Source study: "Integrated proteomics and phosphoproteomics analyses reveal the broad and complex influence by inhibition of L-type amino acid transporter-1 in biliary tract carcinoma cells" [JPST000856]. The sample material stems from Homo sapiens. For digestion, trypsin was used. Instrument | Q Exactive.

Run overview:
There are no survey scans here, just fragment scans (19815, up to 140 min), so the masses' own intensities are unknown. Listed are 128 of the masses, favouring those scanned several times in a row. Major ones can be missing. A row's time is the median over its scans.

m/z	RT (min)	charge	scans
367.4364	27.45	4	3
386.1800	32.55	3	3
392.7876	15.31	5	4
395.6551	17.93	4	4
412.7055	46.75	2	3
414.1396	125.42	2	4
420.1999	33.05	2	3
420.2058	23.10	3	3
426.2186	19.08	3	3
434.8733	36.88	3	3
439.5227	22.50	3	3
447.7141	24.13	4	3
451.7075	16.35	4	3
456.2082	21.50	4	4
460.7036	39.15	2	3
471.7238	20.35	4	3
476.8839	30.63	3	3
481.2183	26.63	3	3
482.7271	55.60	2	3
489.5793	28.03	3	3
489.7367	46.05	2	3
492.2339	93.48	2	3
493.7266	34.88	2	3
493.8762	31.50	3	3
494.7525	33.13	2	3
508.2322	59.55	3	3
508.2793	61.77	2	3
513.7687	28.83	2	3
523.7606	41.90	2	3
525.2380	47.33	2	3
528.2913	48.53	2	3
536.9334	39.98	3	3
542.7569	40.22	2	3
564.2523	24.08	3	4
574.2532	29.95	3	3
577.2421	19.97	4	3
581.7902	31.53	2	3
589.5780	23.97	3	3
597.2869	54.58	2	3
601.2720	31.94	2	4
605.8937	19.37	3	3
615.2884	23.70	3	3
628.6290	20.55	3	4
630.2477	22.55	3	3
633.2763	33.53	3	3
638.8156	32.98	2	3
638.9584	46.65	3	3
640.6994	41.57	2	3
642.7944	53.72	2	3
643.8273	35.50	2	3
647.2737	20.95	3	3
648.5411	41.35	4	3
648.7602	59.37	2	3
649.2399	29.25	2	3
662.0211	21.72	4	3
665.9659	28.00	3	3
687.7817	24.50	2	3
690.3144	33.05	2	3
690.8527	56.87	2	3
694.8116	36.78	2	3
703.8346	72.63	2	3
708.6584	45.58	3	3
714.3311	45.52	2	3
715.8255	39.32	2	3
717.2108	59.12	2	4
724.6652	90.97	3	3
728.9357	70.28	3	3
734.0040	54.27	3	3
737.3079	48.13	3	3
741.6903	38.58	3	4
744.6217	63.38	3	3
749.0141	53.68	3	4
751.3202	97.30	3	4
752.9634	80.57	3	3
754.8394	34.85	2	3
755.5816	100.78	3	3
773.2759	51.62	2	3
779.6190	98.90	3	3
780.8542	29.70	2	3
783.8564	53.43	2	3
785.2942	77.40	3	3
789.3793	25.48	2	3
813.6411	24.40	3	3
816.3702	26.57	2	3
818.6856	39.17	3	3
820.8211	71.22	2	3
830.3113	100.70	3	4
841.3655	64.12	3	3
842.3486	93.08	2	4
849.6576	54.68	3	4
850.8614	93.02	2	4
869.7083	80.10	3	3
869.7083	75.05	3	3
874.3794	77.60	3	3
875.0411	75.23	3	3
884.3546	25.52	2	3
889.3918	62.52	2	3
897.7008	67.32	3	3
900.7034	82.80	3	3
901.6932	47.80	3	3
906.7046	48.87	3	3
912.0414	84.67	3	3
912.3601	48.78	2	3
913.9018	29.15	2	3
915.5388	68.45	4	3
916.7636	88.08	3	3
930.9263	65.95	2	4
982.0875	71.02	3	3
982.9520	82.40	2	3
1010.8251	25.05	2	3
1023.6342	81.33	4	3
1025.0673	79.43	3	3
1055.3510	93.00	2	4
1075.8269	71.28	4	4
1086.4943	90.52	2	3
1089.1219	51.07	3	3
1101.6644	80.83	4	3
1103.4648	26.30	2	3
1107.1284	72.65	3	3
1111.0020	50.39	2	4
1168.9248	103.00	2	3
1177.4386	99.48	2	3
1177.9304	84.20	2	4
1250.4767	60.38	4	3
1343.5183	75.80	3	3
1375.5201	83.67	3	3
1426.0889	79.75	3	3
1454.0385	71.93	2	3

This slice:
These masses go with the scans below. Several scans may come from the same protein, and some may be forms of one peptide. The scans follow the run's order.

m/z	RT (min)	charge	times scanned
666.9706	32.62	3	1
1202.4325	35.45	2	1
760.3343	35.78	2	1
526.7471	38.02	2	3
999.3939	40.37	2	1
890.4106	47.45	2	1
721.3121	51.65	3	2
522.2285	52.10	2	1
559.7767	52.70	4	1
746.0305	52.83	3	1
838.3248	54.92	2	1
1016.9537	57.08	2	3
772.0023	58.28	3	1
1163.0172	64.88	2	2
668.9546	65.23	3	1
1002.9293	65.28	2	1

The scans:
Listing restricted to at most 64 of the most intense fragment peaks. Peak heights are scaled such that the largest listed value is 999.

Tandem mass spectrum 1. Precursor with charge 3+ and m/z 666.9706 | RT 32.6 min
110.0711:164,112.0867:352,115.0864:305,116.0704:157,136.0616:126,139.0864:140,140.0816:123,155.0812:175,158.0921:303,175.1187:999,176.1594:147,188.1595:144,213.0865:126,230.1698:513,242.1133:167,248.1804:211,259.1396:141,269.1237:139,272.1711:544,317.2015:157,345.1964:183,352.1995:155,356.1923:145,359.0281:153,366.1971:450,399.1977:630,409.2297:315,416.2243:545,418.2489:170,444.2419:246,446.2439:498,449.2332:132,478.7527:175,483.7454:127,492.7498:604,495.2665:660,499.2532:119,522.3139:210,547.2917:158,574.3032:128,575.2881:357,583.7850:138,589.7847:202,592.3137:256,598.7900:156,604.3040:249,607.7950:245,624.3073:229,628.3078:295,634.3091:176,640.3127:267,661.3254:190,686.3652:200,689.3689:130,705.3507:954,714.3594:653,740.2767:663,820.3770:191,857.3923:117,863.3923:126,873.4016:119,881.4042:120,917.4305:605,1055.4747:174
Sequence: (+229.16)-SEERPSS(+79.97)PDTSTPGSR
Confidence: tentative
Other contenders: (+229.16)-SEERPS(+79.97)SPDTSTPGSR (tentative)
Assigned peaks for the leading candidate:
110.0711:164 = unknown,112.0867:352 = immonium R-NH3,115.0864:305 = unknown,116.0704:157 = unknown,136.0616:126 = unknown,139.0864:140 = unknown,140.0816:123 = unknown,155.0812:175 = int PG,158.0921:303 = y1-NH3,175.1187:999 = y1,176.1594:147 = unknown,188.1595:144 = unknown,213.0865:126 = int PD,230.1698:513 = cleaved tag,242.1133:167 = int PGS,248.1804:211 = unknown,259.1396:141 = y5++,269.1237:139 = unknown,272.1711:544 = unknown,317.2015:157 = b1,345.1964:183 = unknown,352.1995:155 = unknown,356.1923:145 = unknown,359.0281:153 = unknown,366.1971:450 = b4++,399.1977:630 = y4-NH3,409.2297:315 = unknown,416.2243:545 = y4,418.2489:170 = a2,444.2419:246 = unknown,446.2439:498 = b2,449.2332:132 = b6-H2O++,478.7527:175 = unknown,483.7454:127 = unknown,492.7498:604 = b7-H3PO4++,495.2665:660 = unknown,499.2532:119 = unknown,522.3139:210 = unknown,547.2917:158 = a3,574.3032:128 = unknown,575.2881:357 = b3,583.7850:138 = unknown,589.7847:202 = unknown,592.3137:256 = unknown,598.7900:156 = b9-H3PO4++,604.3040:249 = y6,607.7950:245 = unknown,624.3073:229 = unknown,628.3078:295 = unknown,634.3091:176 = prec-H3PO4+++,640.3127:267 = unknown,661.3254:190 = unknown,686.3652:200 = unknown,689.3689:130 = unknown,705.3507:954 = y7,714.3594:653 = b4-NH3,740.2767:663 = unknown,820.3770:191 = y8,857.3923:117 = unknown,863.3923:126 = unknown,873.4016:119 = unknown,881.4042:120 = unknown,917.4305:605 = y9,1055.4747:174 = unknown

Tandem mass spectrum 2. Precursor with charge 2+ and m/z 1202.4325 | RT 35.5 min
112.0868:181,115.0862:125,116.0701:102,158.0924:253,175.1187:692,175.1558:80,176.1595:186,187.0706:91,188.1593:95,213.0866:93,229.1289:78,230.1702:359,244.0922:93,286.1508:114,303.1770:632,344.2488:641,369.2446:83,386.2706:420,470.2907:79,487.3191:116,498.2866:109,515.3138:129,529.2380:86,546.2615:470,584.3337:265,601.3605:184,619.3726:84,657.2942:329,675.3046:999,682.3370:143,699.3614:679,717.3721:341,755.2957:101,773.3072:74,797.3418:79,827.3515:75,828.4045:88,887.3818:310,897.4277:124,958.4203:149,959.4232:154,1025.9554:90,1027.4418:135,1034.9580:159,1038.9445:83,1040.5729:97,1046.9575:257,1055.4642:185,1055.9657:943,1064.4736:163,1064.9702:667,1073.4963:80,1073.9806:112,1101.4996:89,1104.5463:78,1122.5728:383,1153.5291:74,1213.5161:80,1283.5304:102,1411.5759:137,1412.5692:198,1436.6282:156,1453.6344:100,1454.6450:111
Sequence: (+229.16)-RES(+79.97)DES(+79.97)GES(+79.97)APDEGGEGAR
Confidence: firm
Assigned peaks:
112.0868:181 = immonium R-NH3,115.0862:125 = unknown,116.0701:102 = unknown,158.0924:253 = y1-NH3,175.1187:692 = y1,175.1558:80 = unknown,176.1595:186 = unknown,187.0706:91 = int GE,188.1593:95 = unknown,213.0866:93 = int PD,229.1289:78 = y2-NH3,230.1702:359 = cleaved tag,244.0922:93 = int EGG,286.1508:114 = y3-NH3,303.1770:632 = y3,344.2488:641 = unknown,369.2446:83 = unknown,386.2706:420 = b1,470.2907:79 = unknown,487.3191:116 = a2,498.2866:109 = b2-NH3,515.3138:129 = b2,529.2380:86 = y6-NH3,546.2615:470 = y6,584.3337:265 = b3-H3PO4,601.3605:184 = unknown,619.3726:84 = unknown,657.2942:329 = y7-H2O,675.3046:999 = y7,682.3370:143 = unknown,699.3614:679 = b4-H3PO4,717.3721:341 = unknown,755.2957:101 = unknown,773.3072:74 = y8-NH3,797.3418:79 = b4,827.3515:75 = unknown,828.4045:88 = b5-H3PO4,887.3818:310 = y9,897.4277:124 = unknown,958.4203:149 = y10,959.4232:154 = y10 isotope,1025.9554:90 = unknown,1027.4418:135 = y11-H3PO4,1034.9580:159 = unknown,1038.9445:83 = unknown,1040.5729:97 = unknown,1046.9575:257 = unknown,1055.4642:185 = unknown,1055.9657:943 = unknown,1064.4736:163 = unknown,1064.9702:667 = unknown,1073.4963:80 = unknown,1073.9806:112 = unknown,1101.4996:89 = unknown,1104.5463:78 = unknown,1122.5728:383 = unknown,1153.5291:74 = unknown,1213.5161:80 = y13-H3PO4,1283.5304:102 = unknown,1411.5759:137 = unknown,1412.5692:198 = unknown,1436.6282:156 = unknown,1453.6344:100 = unknown,1454.6450:111 = unknown

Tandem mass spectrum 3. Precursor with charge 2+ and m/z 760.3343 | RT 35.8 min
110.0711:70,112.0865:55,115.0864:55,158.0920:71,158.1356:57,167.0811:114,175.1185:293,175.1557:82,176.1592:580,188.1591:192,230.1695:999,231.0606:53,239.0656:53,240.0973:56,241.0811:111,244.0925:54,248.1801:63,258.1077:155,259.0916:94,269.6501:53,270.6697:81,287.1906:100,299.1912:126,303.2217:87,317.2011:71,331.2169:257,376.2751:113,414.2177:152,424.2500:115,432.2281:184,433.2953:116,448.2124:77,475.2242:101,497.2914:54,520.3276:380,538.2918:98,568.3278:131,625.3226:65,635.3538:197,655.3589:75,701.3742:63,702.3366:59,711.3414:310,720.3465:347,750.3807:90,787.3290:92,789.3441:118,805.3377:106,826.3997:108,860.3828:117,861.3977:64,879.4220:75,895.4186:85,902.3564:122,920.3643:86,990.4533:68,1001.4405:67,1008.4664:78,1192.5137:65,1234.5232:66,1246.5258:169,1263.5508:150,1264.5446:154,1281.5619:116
Sequence: (+229.16)-S(+79.97)DEEDDSGK(+229.16)
Confidence: firm
Assigned peaks:
110.0711:70 = unknown,112.0865:55 = unknown,115.0864:55 = unknown,158.0920:71 = unknown,158.1356:57 = unknown,167.0811:114 = unknown,175.1185:293 = unknown,175.1557:82 = unknown,176.1592:580 = unknown,188.1591:192 = unknown,230.1695:999 = cleaved tag,231.0606:53 = unknown,239.0656:53 = unknown,240.0973:56 = unknown,241.0811:111 = unknown,244.0925:54 = unknown,248.1801:63 = unknown,258.1077:155 = unknown,259.0916:94 = unknown,269.6501:53 = unknown,270.6697:81 = unknown,287.1906:100 = unknown,299.1912:126 = unknown,303.2217:87 = unknown,317.2011:71 = unknown,331.2169:257 = unknown,376.2751:113 = y1,414.2177:152 = b2-H3PO4,424.2500:115 = unknown,432.2281:184 = unknown,433.2953:116 = y2,448.2124:77 = unknown,475.2242:101 = unknown,497.2914:54 = unknown,520.3276:380 = y3,538.2918:98 = unknown,568.3278:131 = unknown,625.3226:65 = unknown,635.3538:197 = y4,655.3589:75 = unknown,701.3742:63 = unknown,702.3366:59 = unknown,711.3414:310 = prec-H3PO4++,720.3465:347 = unknown,750.3807:90 = y5,787.3290:92 = b5-H3PO4,789.3441:118 = unknown,805.3377:106 = unknown,826.3997:108 = unknown,860.3828:117 = unknown,861.3977:64 = unknown,879.4220:75 = y6,895.4186:85 = unknown,902.3564:122 = b6-H3PO4,920.3643:86 = unknown,990.4533:68 = y7-H2O,1001.4405:67 = unknown,1008.4664:78 = y7,1192.5137:65 = unknown,1234.5232:66 = unknown,1246.5258:169 = unknown,1263.5508:150 = unknown,1264.5446:154 = unknown,1281.5619:116 = unknown

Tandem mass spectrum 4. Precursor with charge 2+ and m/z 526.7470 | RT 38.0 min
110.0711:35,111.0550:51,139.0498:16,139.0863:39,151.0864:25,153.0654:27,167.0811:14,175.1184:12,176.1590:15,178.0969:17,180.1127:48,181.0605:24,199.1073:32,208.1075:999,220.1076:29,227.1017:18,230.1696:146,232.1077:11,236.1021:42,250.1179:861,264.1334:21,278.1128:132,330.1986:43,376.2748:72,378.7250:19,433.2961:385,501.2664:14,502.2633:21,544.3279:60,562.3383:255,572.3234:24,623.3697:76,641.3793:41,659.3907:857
Sequence: (+42.01)-SS(+79.97)PPEGK(+229.16)
Confidence: good
Other contenders: (+42.01)-S(+79.97)SPPEGK(+229.16) (speculative)
Assigned peaks for the leading candidate:
110.0711:35 = unknown,111.0550:51 = unknown,139.0498:16 = unknown,139.0863:39 = unknown,151.0864:25 = unknown,153.0654:27 = unknown,167.0811:14 = unknown,175.1184:12 = unknown,176.1590:15 = unknown,178.0969:17 = unknown,180.1127:48 = unknown,181.0605:24 = unknown,199.1073:32 = unknown,208.1075:999 = unknown,220.1076:29 = unknown,227.1017:18 = unknown,230.1696:146 = cleaved tag,232.1077:11 = unknown,236.1021:42 = unknown,250.1179:861 = unknown,264.1334:21 = unknown,278.1128:132 = unknown,330.1986:43 = y4++,376.2748:72 = y1,378.7250:19 = y5++,433.2961:385 = y2,501.2664:14 = unknown,502.2633:21 = unknown,544.3279:60 = y3-H2O,562.3383:255 = y3,572.3234:24 = unknown,623.3697:76 = unknown,641.3793:41 = y4-H2O,659.3907:857 = y4

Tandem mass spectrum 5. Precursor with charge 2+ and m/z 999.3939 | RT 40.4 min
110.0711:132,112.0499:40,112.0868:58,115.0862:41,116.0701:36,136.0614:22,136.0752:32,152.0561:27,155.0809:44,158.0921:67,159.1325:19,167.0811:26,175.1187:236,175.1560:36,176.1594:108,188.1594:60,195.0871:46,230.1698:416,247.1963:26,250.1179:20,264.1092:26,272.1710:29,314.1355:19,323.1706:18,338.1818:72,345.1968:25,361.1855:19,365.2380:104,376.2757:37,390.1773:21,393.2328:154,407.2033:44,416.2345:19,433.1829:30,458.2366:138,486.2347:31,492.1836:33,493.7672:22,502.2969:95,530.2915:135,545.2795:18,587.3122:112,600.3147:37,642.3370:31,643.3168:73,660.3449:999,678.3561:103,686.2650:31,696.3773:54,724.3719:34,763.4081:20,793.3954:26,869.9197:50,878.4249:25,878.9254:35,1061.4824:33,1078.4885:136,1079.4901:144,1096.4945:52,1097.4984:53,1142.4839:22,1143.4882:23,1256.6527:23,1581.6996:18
Sequence: (+229.16)-YHGHS(+79.97)M(+15.99)SDPGVS(+79.97)YR
Confidence: fair
Other contenders: (+229.16)-YHGHSM(+15.99)S(+79.97)DPGVS(+79.97)YR (speculative)
Assigned peaks for the leading candidate:
110.0711:132 = immonium H,112.0499:40 = unknown,112.0868:58 = immonium R-NH3,115.0862:41 = unknown,116.0701:36 = unknown,136.0614:22 = unknown,136.0752:32 = immonium Y,152.0561:27 = unknown,155.0809:44 = int PG,158.0921:67 = y1-NH3,159.1325:19 = unknown,167.0811:26 = unknown,175.1187:236 = y1,175.1560:36 = unknown,176.1594:108 = unknown,188.1594:60 = unknown,195.0871:46 = int HG,230.1698:416 = cleaved tag,247.1963:26 = unknown,250.1179:20 = unknown,264.1092:26 = unknown,272.1710:29 = unknown,314.1355:19 = unknown,323.1706:18 = unknown,338.1818:72 = y2,345.1968:25 = unknown,361.1855:19 = unknown,365.2380:104 = a1,376.2757:37 = unknown,390.1773:21 = unknown,393.2328:154 = b1,407.2033:44 = y3-H3PO4,416.2345:19 = unknown,433.1829:30 = unknown,458.2366:138 = unknown,486.2347:31 = unknown,492.1836:33 = unknown,493.7672:22 = unknown,502.2969:95 = a2,530.2915:135 = b2,545.2795:18 = unknown,587.3122:112 = b3,600.3147:37 = unknown,642.3370:31 = unknown,643.3168:73 = unknown,660.3449:999 = y6-H3PO4,678.3561:103 = unknown,686.2650:31 = unknown,696.3773:54 = a4,724.3719:34 = b4,763.4081:20 = unknown,793.3954:26 = b5-H3PO4,869.9197:50 = unknown,878.4249:25 = unknown,878.9254:35 = unknown,1061.4824:33 = unknown,1078.4885:136 = unknown,1079.4901:144 = unknown,1096.4945:52 = unknown,1097.4984:53 = unknown,1142.4839:22 = b8-H3PO4,1143.4882:23 = b8-H3PO4 isotope,1256.6527:23 = unknown,1581.6996:18 = unknown

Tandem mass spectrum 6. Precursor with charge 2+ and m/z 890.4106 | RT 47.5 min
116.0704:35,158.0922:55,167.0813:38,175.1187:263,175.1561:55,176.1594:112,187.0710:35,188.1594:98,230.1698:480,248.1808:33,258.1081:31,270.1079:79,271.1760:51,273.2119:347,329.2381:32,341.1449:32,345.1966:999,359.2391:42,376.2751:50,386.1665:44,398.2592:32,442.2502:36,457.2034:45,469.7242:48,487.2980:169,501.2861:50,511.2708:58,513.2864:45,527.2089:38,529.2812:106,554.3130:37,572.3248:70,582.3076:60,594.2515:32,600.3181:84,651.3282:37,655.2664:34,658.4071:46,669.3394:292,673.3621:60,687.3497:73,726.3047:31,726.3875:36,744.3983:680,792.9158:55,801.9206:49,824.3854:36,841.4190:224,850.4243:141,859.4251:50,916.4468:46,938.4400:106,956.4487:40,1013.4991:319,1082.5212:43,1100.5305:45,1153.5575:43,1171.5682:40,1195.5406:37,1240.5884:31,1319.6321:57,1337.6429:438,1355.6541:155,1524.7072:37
Sequence: (+229.16)-DPSAS(+79.97)PGDAGEQAIR
Confidence: good
Other contenders: (+229.16)-DPS(+79.97)ASPGDAGEQAIR (speculative)
Assigned peaks for the leading candidate:
116.0704:35 = unknown,158.0922:55 = y1-NH3,167.0813:38 = unknown,175.1187:263 = y1,175.1561:55 = unknown,176.1594:112 = unknown,187.0710:35 = int DA,188.1594:98 = unknown,230.1698:480 = cleaved tag,248.1808:33 = unknown,258.1081:31 = int EQ,270.1079:79 = int PGD,271.1760:51 = y2-NH3,273.2119:347 = unknown,329.2381:32 = unknown,341.1449:32 = int PGDA,345.1966:999 = b1,359.2391:42 = y3,376.2751:50 = unknown,386.1665:44 = int AGEQ,398.2592:32 = unknown,442.2502:36 = b2,457.2034:45 = unknown,469.7242:48 = unknown,487.2980:169 = y4,501.2861:50 = a3,511.2708:58 = b3-H2O,513.2864:45 = unknown,527.2089:38 = int PGDAGE,529.2812:106 = b3,554.3130:37 = unknown,572.3248:70 = a4,582.3076:60 = b4-H2O,594.2515:32 = unknown,600.3181:84 = b4,651.3282:37 = unknown,655.2664:34 = unknown,658.4071:46 = unknown,669.3394:292 = b5-H3PO4,673.3621:60 = y6,687.3497:73 = unknown,726.3047:31 = unknown,726.3875:36 = y7-H2O,744.3983:680 = y7,792.9158:55 = unknown,801.9206:49 = unknown,824.3854:36 = unknown,841.4190:224 = prec-H3PO4++,850.4243:141 = unknown,859.4251:50 = y8,916.4468:46 = y9,938.4400:106 = b8-H3PO4,956.4487:40 = unknown,1013.4991:319 = y10,1082.5212:43 = y11-H3PO4,1100.5305:45 = unknown,1153.5575:43 = y12-H3PO4,1171.5682:40 = unknown,1195.5406:37 = b11-H3PO4,1240.5884:31 = y13-H3PO4,1319.6321:57 = unknown,1337.6429:438 = y14-H3PO4,1355.6541:155 = unknown,1524.7072:37 = unknown

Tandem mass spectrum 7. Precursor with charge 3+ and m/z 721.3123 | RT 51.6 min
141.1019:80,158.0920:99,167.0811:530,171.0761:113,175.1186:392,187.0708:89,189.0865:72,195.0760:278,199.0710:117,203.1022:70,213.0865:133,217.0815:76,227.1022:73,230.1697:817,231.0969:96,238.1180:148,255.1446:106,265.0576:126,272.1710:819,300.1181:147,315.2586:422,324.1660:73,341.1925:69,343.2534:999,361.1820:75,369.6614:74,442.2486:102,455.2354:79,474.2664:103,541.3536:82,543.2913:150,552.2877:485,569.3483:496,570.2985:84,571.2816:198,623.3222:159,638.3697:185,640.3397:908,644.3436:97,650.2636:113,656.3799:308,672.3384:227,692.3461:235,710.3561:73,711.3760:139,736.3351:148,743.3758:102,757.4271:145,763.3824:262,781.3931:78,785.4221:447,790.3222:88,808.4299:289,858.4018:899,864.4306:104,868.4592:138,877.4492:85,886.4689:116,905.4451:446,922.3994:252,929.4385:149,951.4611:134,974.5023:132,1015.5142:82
Sequence: (+229.16)-IPESETES(+79.97)TASAPNS(+79.97)PR
Confidence: fair
Other contenders: (+229.16)-IPESETEST(+79.97)ASAPNS(+79.97)PR (speculative)
Assigned peaks for the leading candidate:
141.1019:80 = unknown,158.0920:99 = y1-NH3,167.0811:530 = unknown,171.0761:113 = unknown,175.1186:392 = y1,187.0708:89 = unknown,189.0865:72 = int ES-CO,195.0760:278 = unknown,199.0710:117 = int ES-H2O,203.1022:70 = int ET-CO,213.0865:133 = int ET-H2O,217.0815:76 = int ES,227.1022:73 = int PE,230.1697:817 = cleaved tag,231.0969:96 = int ET,238.1180:148 = unknown,255.1446:106 = y2-NH3,265.0576:126 = int S(+79.97)P,272.1710:819 = y2,300.1181:147 = unknown,315.2586:422 = a1,324.1660:73 = unknown,341.1925:69 = y3-H3PO4,343.2534:999 = b1,361.1820:75 = unknown,369.6614:74 = unknown,442.2486:102 = unknown,455.2354:79 = y4-H3PO4,474.2664:103 = unknown,541.3536:82 = a3,543.2913:150 = unknown,552.2877:485 = y5-H3PO4,569.3483:496 = b3,570.2985:84 = unknown,571.2816:198 = unknown,623.3222:159 = y6-H3PO4,638.3697:185 = b4-H2O,640.3397:908 = unknown,644.3436:97 = unknown,650.2636:113 = y5,656.3799:308 = b4,672.3384:227 = unknown,692.3461:235 = unknown,710.3561:73 = y7-H3PO4,711.3760:139 = unknown,736.3351:148 = unknown,743.3758:102 = unknown,757.4271:145 = a5,763.3824:262 = unknown,781.3931:78 = y8-H3PO4,785.4221:447 = b5,790.3222:88 = y7-H2O,808.4299:289 = unknown,858.4018:899 = unknown,864.4306:104 = unknown,868.4592:138 = b6-H2O,877.4492:85 = unknown,886.4689:116 = b6,905.4451:446 = unknown,922.3994:252 = unknown,929.4385:149 = unknown,951.4611:134 = unknown,974.5023:132 = unknown,1015.5142:82 = b7

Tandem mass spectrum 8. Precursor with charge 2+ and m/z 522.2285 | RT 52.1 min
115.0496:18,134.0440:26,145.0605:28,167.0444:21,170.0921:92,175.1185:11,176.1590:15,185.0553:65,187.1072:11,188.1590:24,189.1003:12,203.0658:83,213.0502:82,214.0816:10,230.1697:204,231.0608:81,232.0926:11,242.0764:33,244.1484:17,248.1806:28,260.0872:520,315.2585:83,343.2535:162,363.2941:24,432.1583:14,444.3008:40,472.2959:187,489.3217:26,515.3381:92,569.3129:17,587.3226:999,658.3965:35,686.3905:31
Sequence: (+229.16)-IEDVGS(+79.97)D
Confidence: firm
Assigned peaks:
115.0496:18 = unknown,134.0440:26 = y1,145.0605:28 = unknown,167.0444:21 = unknown,170.0921:92 = unknown,175.1185:11 = unknown,176.1590:15 = unknown,185.0553:65 = unknown,187.1072:11 = unknown,188.1590:24 = unknown,189.1003:12 = unknown,203.0658:83 = y2-H3PO4,213.0502:82 = unknown,214.0816:10 = unknown,230.1697:204 = cleaved tag,231.0608:81 = unknown,232.0926:11 = unknown,242.0764:33 = unknown,244.1484:17 = unknown,248.1806:28 = unknown,260.0872:520 = y3-H3PO4,315.2585:83 = a1,343.2535:162 = b1,363.2941:24 = unknown,432.1583:14 = unknown,444.3008:40 = a2,472.2959:187 = b2,489.3217:26 = unknown,515.3381:92 = unknown,569.3129:17 = b3-H2O,587.3226:999 = b3,658.3965:35 = a4,686.3905:31 = b4

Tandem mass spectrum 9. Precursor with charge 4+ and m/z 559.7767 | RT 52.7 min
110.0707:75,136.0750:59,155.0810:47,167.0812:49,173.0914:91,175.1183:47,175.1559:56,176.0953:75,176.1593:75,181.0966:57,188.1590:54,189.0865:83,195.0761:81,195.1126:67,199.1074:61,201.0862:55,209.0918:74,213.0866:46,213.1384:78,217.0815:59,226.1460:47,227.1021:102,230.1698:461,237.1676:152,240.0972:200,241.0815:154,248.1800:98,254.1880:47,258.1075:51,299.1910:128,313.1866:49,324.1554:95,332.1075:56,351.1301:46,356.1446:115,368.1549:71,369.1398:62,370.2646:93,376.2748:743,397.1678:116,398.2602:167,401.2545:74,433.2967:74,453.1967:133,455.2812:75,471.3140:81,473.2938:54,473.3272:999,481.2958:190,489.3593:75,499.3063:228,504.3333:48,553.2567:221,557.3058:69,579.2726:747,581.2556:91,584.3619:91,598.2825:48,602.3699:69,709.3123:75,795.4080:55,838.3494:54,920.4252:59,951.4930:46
Sequence: (+229.16)-S(+79.97)VTPPEEQQEAEEPK(+229.16)
Confidence: firm
Assigned peaks:
110.0707:75 = unknown,136.0750:59 = unknown,155.0810:47 = unknown,167.0812:49 = unknown,173.0914:91 = int EA-CO,175.1183:47 = unknown,175.1559:56 = unknown,176.0953:75 = unknown,176.1593:75 = unknown,181.0966:57 = int TP-H2O,188.1590:54 = unknown,189.0865:83 = unknown,195.0761:81 = unknown,195.1126:67 = int PP,199.1074:61 = int TP,201.0862:55 = int EA,209.0918:74 = int PE-H2O,213.0866:46 = unknown,213.1384:78 = unknown,217.0815:59 = unknown,226.1460:47 = unknown,227.1021:102 = int PE,230.1698:461 = cleaved tag,237.1676:152 = y2++,240.0972:200 = int EQ-H2O,241.0815:154 = unknown,248.1800:98 = unknown,254.1880:47 = unknown,258.1075:51 = int EQ,299.1910:128 = unknown,313.1866:49 = unknown,324.1554:95 = int PPE,332.1075:56 = unknown,351.1301:46 = unknown,356.1446:115 = int PEE,368.1549:71 = unknown,369.1398:62 = unknown,370.2646:93 = unknown,376.2748:743 = y1,397.1678:116 = b1,398.2602:167 = b2-H3PO4,401.2545:74 = unknown,433.2967:74 = unknown,453.1967:133 = int PPEE,455.2812:75 = unknown,471.3140:81 = unknown,473.2938:54 = unknown,473.3272:999 = y2,481.2958:190 = unknown,489.3593:75 = unknown,499.3063:228 = b3-H3PO4,504.3333:48 = unknown,553.2567:221 = unknown,557.3058:69 = unknown,579.2726:747 = b3-H2O,581.2556:91 = int PPEEQ,584.3619:91 = y3-H2O,598.2825:48 = unknown,602.3699:69 = y3,709.3123:75 = int PPEEQQ,795.4080:55 = unknown,838.3494:54 = unknown,920.4252:59 = b6,951.4930:46 = b7-H3PO4

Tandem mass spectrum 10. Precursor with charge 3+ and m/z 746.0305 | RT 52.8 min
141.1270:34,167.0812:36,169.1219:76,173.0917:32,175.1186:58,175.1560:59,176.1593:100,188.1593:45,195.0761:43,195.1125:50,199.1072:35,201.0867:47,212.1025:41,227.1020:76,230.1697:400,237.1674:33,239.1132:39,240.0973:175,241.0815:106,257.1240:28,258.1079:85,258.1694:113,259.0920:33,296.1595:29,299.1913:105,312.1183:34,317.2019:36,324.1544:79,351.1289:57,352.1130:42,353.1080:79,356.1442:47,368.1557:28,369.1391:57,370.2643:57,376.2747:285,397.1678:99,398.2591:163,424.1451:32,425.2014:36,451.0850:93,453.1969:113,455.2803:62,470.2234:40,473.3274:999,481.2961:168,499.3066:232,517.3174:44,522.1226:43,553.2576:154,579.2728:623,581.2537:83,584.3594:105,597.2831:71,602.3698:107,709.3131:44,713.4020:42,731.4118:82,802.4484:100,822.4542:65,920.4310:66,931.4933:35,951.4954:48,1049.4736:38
The same neutral mass as scan 9, at another charge and at about the same time. The peaks in common include that scan's b1, b6, y1, y2, y2++ and y3.
Sequence: (+229.16)-S(+79.97)VTPPEEQQEAEEPK(+229.16)
Confidence: good
Other contenders: (+229.16)-SVT(+79.97)PPEEQQEAEEPK(+229.16) (speculative)
Assigned peaks for the leading candidate:
141.1270:34 = unknown,167.0812:36 = unknown,169.1219:76 = unknown,173.0917:32 = int EA-CO,175.1186:58 = unknown,175.1560:59 = unknown,176.1593:100 = unknown,188.1593:45 = unknown,195.0761:43 = unknown,195.1125:50 = int PP,199.1072:35 = int TP,201.0867:47 = int EA,212.1025:41 = unknown,227.1020:76 = int PE,230.1697:400 = cleaved tag,237.1674:33 = y2++,239.1132:39 = unknown,240.0973:175 = int EQ-H2O,241.0815:106 = int EE-H2O,257.1240:28 = int QQ,258.1079:85 = int EQ,258.1694:113 = unknown,259.0920:33 = int EE,296.1595:29 = int TPP,299.1913:105 = unknown,312.1183:34 = unknown,317.2019:36 = unknown,324.1544:79 = int PPE,351.1289:57 = unknown,352.1130:42 = unknown,353.1080:79 = unknown,356.1442:47 = int PEE,368.1557:28 = unknown,369.1391:57 = unknown,370.2643:57 = unknown,376.2747:285 = y1,397.1678:99 = b1,398.2591:163 = b2-H3PO4,424.1451:32 = unknown,425.2014:36 = int TPPE,451.0850:93 = unknown,453.1969:113 = int PPEE,455.2803:62 = unknown,470.2234:40 = unknown,473.3274:999 = y2,481.2961:168 = unknown,499.3066:232 = b3-H3PO4,517.3174:44 = unknown,522.1226:43 = unknown,553.2576:154 = unknown,579.2728:623 = b3-H2O,581.2537:83 = int PPEEQ,584.3594:105 = y3-H2O,597.2831:71 = b3,602.3698:107 = y3,709.3131:44 = int PPEEQQ,713.4020:42 = y4-H2O,731.4118:82 = y4,802.4484:100 = y5,822.4542:65 = b6-H3PO4,920.4310:66 = b6,931.4933:35 = y6,951.4954:48 = b7-H3PO4,1049.4736:38 = b7

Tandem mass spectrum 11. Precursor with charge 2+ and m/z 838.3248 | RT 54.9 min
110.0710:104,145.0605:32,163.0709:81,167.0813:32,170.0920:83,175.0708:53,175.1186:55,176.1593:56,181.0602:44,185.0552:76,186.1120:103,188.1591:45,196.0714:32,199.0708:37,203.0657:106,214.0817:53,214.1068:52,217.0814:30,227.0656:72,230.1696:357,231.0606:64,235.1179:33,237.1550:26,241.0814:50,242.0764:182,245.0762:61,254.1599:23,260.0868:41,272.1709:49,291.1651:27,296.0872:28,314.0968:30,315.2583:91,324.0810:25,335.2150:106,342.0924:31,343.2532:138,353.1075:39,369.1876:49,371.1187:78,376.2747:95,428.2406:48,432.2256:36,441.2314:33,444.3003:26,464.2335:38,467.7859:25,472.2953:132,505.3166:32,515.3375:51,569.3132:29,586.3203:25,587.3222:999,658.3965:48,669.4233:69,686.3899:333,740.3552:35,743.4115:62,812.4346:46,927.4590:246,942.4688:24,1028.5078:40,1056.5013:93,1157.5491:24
Against scan 8, this peptide measures about 632.19 Da heavier. The peaks in common include that scan's b1, b2, b3 and b4.
Sequence: (+229.16)-IEDVGS(+79.97)DEEDDSG
Confidence: firm
Assigned peaks:
110.0710:104 = unknown,145.0605:32 = y2-H2O,163.0709:81 = y2,167.0813:32 = unknown,170.0920:83 = unknown,175.0708:53 = int DS-CO,175.1186:55 = unknown,176.1593:56 = unknown,181.0602:44 = unknown,185.0552:76 = int DS-H2O,186.1120:103 = unknown,188.1591:45 = unknown,196.0714:32 = unknown,199.0708:37 = unknown,203.0657:106 = int DS,214.0817:53 = unknown,214.1068:52 = unknown,217.0814:30 = int ED-CO,227.0656:72 = int ED-H2O,230.1696:357 = cleaved tag,231.0606:64 = int DD,235.1179:33 = unknown,237.1550:26 = unknown,241.0814:50 = unknown,242.0764:182 = unknown,245.0762:61 = int ED,254.1599:23 = unknown,260.0868:41 = y3-H2O,272.1709:49 = unknown,291.1651:27 = unknown,296.0872:28 = unknown,314.0968:30 = unknown,315.2583:91 = a1,324.0810:25 = unknown,335.2150:106 = unknown,342.0924:31 = unknown,343.2532:138 = b1,353.1075:39 = unknown,369.1876:49 = unknown,371.1187:78 = unknown,376.2747:95 = unknown,428.2406:48 = unknown,432.2256:36 = unknown,441.2314:33 = unknown,444.3003:26 = a2,464.2335:38 = unknown,467.7859:25 = unknown,472.2953:132 = b2,505.3166:32 = unknown,515.3375:51 = unknown,569.3132:29 = b3-H2O,586.3203:25 = unknown,587.3222:999 = b3,658.3965:48 = a4,669.4233:69 = unknown,686.3899:333 = b4,740.3552:35 = unknown,743.4115:62 = b5,812.4346:46 = b6-H3PO4,927.4590:246 = b7-H3PO4,942.4688:24 = unknown,1028.5078:40 = unknown,1056.5013:93 = b8-H3PO4,1157.5491:24 = unknown

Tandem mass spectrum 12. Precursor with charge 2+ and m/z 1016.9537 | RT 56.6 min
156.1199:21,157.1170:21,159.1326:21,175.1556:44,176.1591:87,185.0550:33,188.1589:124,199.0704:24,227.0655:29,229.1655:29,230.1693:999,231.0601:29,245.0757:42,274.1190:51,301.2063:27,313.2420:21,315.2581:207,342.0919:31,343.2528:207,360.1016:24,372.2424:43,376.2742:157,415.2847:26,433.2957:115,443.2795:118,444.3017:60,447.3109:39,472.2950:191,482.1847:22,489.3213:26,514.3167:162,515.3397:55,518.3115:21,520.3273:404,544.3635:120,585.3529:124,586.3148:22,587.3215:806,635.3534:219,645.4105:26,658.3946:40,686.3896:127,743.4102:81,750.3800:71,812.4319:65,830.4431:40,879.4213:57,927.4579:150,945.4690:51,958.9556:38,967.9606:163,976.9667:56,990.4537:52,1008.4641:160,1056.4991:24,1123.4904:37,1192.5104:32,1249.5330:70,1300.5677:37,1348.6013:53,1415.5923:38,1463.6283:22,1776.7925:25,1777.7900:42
Against scan 11, this peptide measures about 357.26 Da heavier. The peaks in common include that scan's b1, b2, b3, b4 and b5. Moved by the same mass: scan 11's y2 to 520.3273 (y3 here).
Sequence: (+229.16)-IEDVGS(+79.97)DEEDDSGK(+229.16)
Confidence: firm
Assigned peaks:
156.1199:21 = unknown,157.1170:21 = unknown,159.1326:21 = unknown,175.1556:44 = unknown,176.1591:87 = unknown,185.0550:33 = unknown,188.1589:124 = unknown,199.0704:24 = unknown,227.0655:29 = int ED-H2O,229.1655:29 = unknown,230.1693:999 = cleaved tag,231.0601:29 = int DD,245.0757:42 = int ED,274.1190:51 = unknown,301.2063:27 = unknown,313.2420:21 = unknown,315.2581:207 = a1,342.0919:31 = int EDD-H2O,343.2528:207 = b1,360.1016:24 = int EDD,372.2424:43 = unknown,376.2742:157 = y1,415.2847:26 = y2-H2O,433.2957:115 = y2,443.2795:118 = unknown,444.3017:60 = a2,447.3109:39 = unknown,472.2950:191 = b2,482.1847:22 = unknown,489.3213:26 = unknown,514.3167:162 = unknown,515.3397:55 = unknown,518.3115:21 = unknown,520.3273:404 = y3,544.3635:120 = unknown,585.3529:124 = unknown,586.3148:22 = unknown,587.3215:806 = b3,635.3534:219 = y4,645.4105:26 = unknown,658.3946:40 = a4,686.3896:127 = b4,743.4102:81 = b5,750.3800:71 = y5,812.4319:65 = b6-H3PO4,830.4431:40 = unknown,879.4213:57 = y6,927.4579:150 = b7-H3PO4,945.4690:51 = unknown,958.9556:38 = unknown,967.9606:163 = prec-H3PO4++,976.9667:56 = unknown,990.4537:52 = y7-H2O,1008.4641:160 = y7,1056.4991:24 = b8-H3PO4,1123.4904:37 = y8,1192.5104:32 = y9-H3PO4,1249.5330:70 = y10-H3PO4,1300.5677:37 = b10-H3PO4,1348.6013:53 = y11-H3PO4,1415.5923:38 = b11-H3PO4,1463.6283:22 = y12-H3PO4,1776.7925:25 = unknown,1777.7900:42 = unknown

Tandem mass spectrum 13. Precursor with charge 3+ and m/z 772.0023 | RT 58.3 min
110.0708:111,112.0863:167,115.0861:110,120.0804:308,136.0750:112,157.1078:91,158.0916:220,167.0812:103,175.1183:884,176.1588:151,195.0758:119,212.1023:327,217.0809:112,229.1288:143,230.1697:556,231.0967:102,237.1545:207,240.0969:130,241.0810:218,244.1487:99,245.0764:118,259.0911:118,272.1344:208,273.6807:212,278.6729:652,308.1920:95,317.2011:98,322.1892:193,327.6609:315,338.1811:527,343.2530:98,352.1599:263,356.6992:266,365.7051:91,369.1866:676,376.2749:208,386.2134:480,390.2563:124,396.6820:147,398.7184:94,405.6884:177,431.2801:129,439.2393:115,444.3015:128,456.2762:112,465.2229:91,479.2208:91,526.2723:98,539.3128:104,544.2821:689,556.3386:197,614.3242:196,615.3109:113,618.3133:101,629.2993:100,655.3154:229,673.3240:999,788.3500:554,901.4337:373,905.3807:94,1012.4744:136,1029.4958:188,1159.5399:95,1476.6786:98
Sequence: (+229.16)-SRT(+79.97)SS(+79.97)FTEQLDEGTPNR
Confidence: fair
Other contenders: (+229.16)-SRT(+79.97)SSFT(+79.97)EQLDEGTPNR (speculative)
Assigned peaks for the leading candidate:
110.0708:111 = unknown,112.0863:167 = immonium R-NH3,115.0861:110 = unknown,120.0804:308 = immonium F,136.0750:112 = unknown,157.1078:91 = y1-H2O,158.0916:220 = y1-NH3,167.0812:103 = unknown,175.1183:884 = y1,176.1588:151 = unknown,195.0758:119 = unknown,212.1023:327 = int PN,217.0809:112 = int DE-CO,229.1288:143 = unknown,230.1697:556 = cleaved tag,231.0967:102 = int TE,237.1545:207 = b2++,240.0969:130 = unknown,241.0810:218 = unknown,244.1487:99 = unknown,245.0764:118 = int DE,259.0911:118 = unknown,272.1344:208 = y2-NH3,273.6807:212 = unknown,278.6729:652 = b3-H3PO4++,308.1920:95 = unknown,317.2011:98 = b1,322.1892:193 = b4-H3PO4++,327.6609:315 = b3++,338.1811:527 = unknown,343.2530:98 = unknown,352.1599:263 = unknown,356.6992:266 = unknown,365.7051:91 = unknown,369.1866:676 = y3-NH3,376.2749:208 = unknown,386.2134:480 = y3,390.2563:124 = unknown,396.6820:147 = unknown,398.7184:94 = unknown,405.6884:177 = b5-H3PO4++,431.2801:129 = unknown,439.2393:115 = unknown,444.3015:128 = unknown,456.2762:112 = b2-NH3,465.2229:91 = unknown,479.2208:91 = b6-H3PO4++,526.2723:98 = y5-H2O,539.3128:104 = unknown,544.2821:689 = y5,556.3386:197 = b3-H3PO4,614.3242:196 = unknown,615.3109:113 = unknown,618.3133:101 = unknown,629.2993:100 = unknown,655.3154:229 = y6-H2O,673.3240:999 = y6,788.3500:554 = y7,901.4337:373 = y8,905.3807:94 = unknown,1012.4744:136 = y9-NH3,1029.4958:188 = y9,1159.5399:95 = unknown,1476.6786:98 = unknown

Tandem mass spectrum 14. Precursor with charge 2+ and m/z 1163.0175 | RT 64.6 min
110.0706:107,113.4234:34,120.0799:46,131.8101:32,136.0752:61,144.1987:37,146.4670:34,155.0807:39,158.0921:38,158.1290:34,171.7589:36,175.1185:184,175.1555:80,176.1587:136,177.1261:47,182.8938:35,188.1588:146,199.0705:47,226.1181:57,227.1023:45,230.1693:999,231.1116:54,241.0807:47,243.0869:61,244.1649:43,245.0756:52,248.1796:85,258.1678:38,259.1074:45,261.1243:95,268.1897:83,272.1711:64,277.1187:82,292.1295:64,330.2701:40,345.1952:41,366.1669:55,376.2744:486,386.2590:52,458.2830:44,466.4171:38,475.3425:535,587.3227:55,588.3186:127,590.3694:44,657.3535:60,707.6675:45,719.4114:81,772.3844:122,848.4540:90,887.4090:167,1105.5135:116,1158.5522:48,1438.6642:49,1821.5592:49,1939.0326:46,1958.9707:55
Sequence: no peptide assigned

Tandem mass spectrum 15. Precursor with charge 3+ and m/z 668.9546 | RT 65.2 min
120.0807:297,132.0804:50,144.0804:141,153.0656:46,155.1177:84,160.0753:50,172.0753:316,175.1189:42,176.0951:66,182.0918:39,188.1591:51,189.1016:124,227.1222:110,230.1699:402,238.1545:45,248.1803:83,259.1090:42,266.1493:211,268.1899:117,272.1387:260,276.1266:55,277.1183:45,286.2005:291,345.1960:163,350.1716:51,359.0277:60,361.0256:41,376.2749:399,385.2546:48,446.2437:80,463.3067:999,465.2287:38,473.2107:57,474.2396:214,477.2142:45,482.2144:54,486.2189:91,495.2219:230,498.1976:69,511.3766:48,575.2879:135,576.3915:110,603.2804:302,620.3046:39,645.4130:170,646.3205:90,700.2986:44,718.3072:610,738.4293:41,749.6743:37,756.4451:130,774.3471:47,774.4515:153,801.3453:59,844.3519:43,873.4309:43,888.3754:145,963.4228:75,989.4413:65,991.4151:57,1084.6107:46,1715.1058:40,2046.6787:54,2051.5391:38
Sequence: (+229.16)-DEEDTS(+79.97)FES(+79.97)LSK(+229.16)
Confidence: tentative
Other contenders: (+229.16)-DEEDT(+79.97)SFES(+79.97)LSK(+229.16) (tentative)
Assigned peaks for the leading candidate:
120.0807:297 = immonium F,132.0804:50 = unknown,144.0804:141 = unknown,153.0656:46 = unknown,155.1177:84 = unknown,160.0753:50 = unknown,172.0753:316 = unknown,175.1189:42 = unknown,176.0951:66 = unknown,182.0918:39 = unknown,188.1591:51 = unknown,189.1016:124 = unknown,227.1222:110 = unknown,230.1699:402 = cleaved tag,238.1545:45 = unknown,248.1803:83 = unknown,259.1090:42 = int FE-H2O,266.1493:211 = unknown,268.1899:117 = unknown,272.1387:260 = unknown,276.1266:55 = unknown,277.1183:45 = int FE,286.2005:291 = unknown,345.1960:163 = b1,350.1716:51 = unknown,359.0277:60 = unknown,361.0256:41 = unknown,376.2749:399 = y1,385.2546:48 = unknown,446.2437:80 = a2,463.3067:999 = y2,465.2287:38 = unknown,473.2107:57 = unknown,474.2396:214 = b2,477.2142:45 = unknown,482.2144:54 = unknown,486.2189:91 = unknown,495.2219:230 = unknown,498.1976:69 = unknown,511.3766:48 = unknown,575.2879:135 = a3,576.3915:110 = y3,603.2804:302 = b3,620.3046:39 = unknown,645.4130:170 = y4-H3PO4,646.3205:90 = unknown,700.2986:44 = b4-H2O,718.3072:610 = b4,738.4293:41 = unknown,749.6743:37 = unknown,756.4451:130 = unknown,774.3471:47 = unknown,774.4515:153 = y5-H3PO4,801.3453:59 = b5-H2O,844.3519:43 = unknown,873.4309:43 = unknown,888.3754:145 = b6-H3PO4,963.4228:75 = unknown,989.4413:65 = unknown,991.4151:57 = unknown,1084.6107:46 = unknown,1715.1058:40 = unknown,2046.6787:54 = unknown,2051.5391:38 = unknown

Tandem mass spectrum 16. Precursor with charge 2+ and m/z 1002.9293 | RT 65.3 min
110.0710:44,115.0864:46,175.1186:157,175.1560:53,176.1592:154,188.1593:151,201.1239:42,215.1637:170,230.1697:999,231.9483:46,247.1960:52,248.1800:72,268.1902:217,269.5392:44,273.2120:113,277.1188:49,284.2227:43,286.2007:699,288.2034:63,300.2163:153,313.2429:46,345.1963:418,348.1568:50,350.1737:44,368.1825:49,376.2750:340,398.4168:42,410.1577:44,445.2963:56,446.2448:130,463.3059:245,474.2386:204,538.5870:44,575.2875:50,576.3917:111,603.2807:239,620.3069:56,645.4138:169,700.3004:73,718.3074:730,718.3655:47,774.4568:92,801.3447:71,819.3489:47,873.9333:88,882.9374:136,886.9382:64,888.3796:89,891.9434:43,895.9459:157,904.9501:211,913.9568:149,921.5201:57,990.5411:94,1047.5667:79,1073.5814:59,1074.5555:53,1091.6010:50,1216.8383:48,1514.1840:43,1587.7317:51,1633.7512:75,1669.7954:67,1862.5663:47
Sequence: (+229.16)-DEEDTS(+79.97)FES(+79.97)LSK(+229.16)
Confidence: good
Other contenders: (+229.16)-DEEDT(+79.97)SFES(+79.97)LSK(+229.16) (speculative)
Assigned peaks for the leading candidate:
110.0710:44 = unknown,115.0864:46 = unknown,175.1186:157 = unknown,175.1560:53 = unknown,176.1592:154 = unknown,188.1593:151 = unknown,201.1239:42 = unknown,215.1637:170 = unknown,230.1697:999 = cleaved tag,231.9483:46 = unknown,247.1960:52 = unknown,248.1800:72 = unknown,268.1902:217 = unknown,269.5392:44 = unknown,273.2120:113 = unknown,277.1188:49 = unknown,284.2227:43 = unknown,286.2007:699 = unknown,288.2034:63 = unknown,300.2163:153 = unknown,313.2429:46 = unknown,345.1963:418 = b1,348.1568:50 = unknown,350.1737:44 = unknown,368.1825:49 = unknown,376.2750:340 = y1,398.4168:42 = unknown,410.1577:44 = unknown,445.2963:56 = y2-H2O,446.2448:130 = a2,463.3059:245 = y2,474.2386:204 = b2,538.5870:44 = unknown,575.2875:50 = a3,576.3917:111 = y3,603.2807:239 = b3,620.3069:56 = unknown,645.4138:169 = y4-H3PO4,700.3004:73 = b4-H2O,718.3074:730 = b4,718.3655:47 = unknown,774.4568:92 = y5-H3PO4,801.3447:71 = b5-H2O,819.3489:47 = b5,873.9333:88 = unknown,882.9374:136 = unknown,886.9382:64 = unknown,888.3796:89 = b6-H3PO4,891.9434:43 = unknown,895.9459:157 = unknown,904.9501:211 = unknown,913.9568:149 = unknown,921.5201:57 = y6-H3PO4,990.5411:94 = unknown,1047.5667:79 = unknown,1073.5814:59 = unknown,1074.5555:53 = unknown,1091.6010:50 = unknown,1216.8383:48 = unknown,1514.1840:43 = unknown,1587.7317:51 = unknown,1633.7512:75 = unknown,1669.7954:67 = unknown,1862.5663:47 = unknown

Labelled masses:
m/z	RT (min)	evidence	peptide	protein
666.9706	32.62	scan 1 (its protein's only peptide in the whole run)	(+229.16)-SEERPSS(+79.97)PDTSTPGSR (site uncertain)	RIMBP3 (or a close relative) (rests on one peptide)
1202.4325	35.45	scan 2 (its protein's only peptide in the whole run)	(+229.16)-RES(+79.97)DES(+79.97)GES(+79.97)APDEGGEGAR	ATG9A (rests on one peptide)
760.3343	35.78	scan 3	(+229.16)-S(+79.97)DEEDDSGK(+229.16)	HSP90AB1 (or a close relative)
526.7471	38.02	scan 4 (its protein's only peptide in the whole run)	(+42.01)-SS(+79.97)PPEGK(+229.16) (site uncertain)	DAP (rests on one peptide)
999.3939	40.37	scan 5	(+229.16)-YHGHS(+79.97)M(+15.99)SDPGVS(+79.97)YR (site uncertain)	PDHA1 (or a close relative)
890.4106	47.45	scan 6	(+229.16)-DPSAS(+79.97)PGDAGEQAIR (site uncertain)	VCL
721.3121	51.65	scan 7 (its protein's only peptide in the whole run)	(+229.16)-IPESETES(+79.97)TASAPNS(+79.97)PR (site uncertain)	SOS1 (rests on one peptide)
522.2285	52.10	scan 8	(+229.16)-IEDVGS(+79.97)D	HSP90AB1 (or a close relative)
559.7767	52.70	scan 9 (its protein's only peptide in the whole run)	(+229.16)-S(+79.97)VTPPEEQQEAEEPK(+229.16)	CDC25B (rests on one peptide)
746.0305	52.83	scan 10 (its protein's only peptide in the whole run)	(+229.16)-S(+79.97)VTPPEEQQEAEEPK(+229.16) (site uncertain)	CDC25B (rests on one peptide)
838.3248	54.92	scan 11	(+229.16)-IEDVGS(+79.97)DEEDDSG	HSP90AB1 (or a close relative)
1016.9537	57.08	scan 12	(+229.16)-IEDVGS(+79.97)DEEDDSGK(+229.16)	HSP90AB1 (or a close relative)
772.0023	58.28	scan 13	(+229.16)-SRT(+79.97)SS(+79.97)FTEQLDEGTPNR (site uncertain)	GOLGA4
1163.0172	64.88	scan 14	no label	-
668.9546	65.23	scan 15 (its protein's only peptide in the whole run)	(+229.16)-DEEDTS(+79.97)FES(+79.97)LSK(+229.16) (site uncertain)	TANK (rests on one peptide)
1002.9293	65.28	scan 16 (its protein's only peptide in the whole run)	(+229.16)-DEEDTS(+79.97)FES(+79.97)LSK(+229.16) (site uncertain)	TANK (rests on one peptide)

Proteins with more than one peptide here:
- Scans 3, 8, 11 and 12: 4 peptides of Heat shock protein HSP 90-beta (HSP90AB1, P08238). These scans cover residues 250-263 of its 724 residues. Each could also come from a close relative.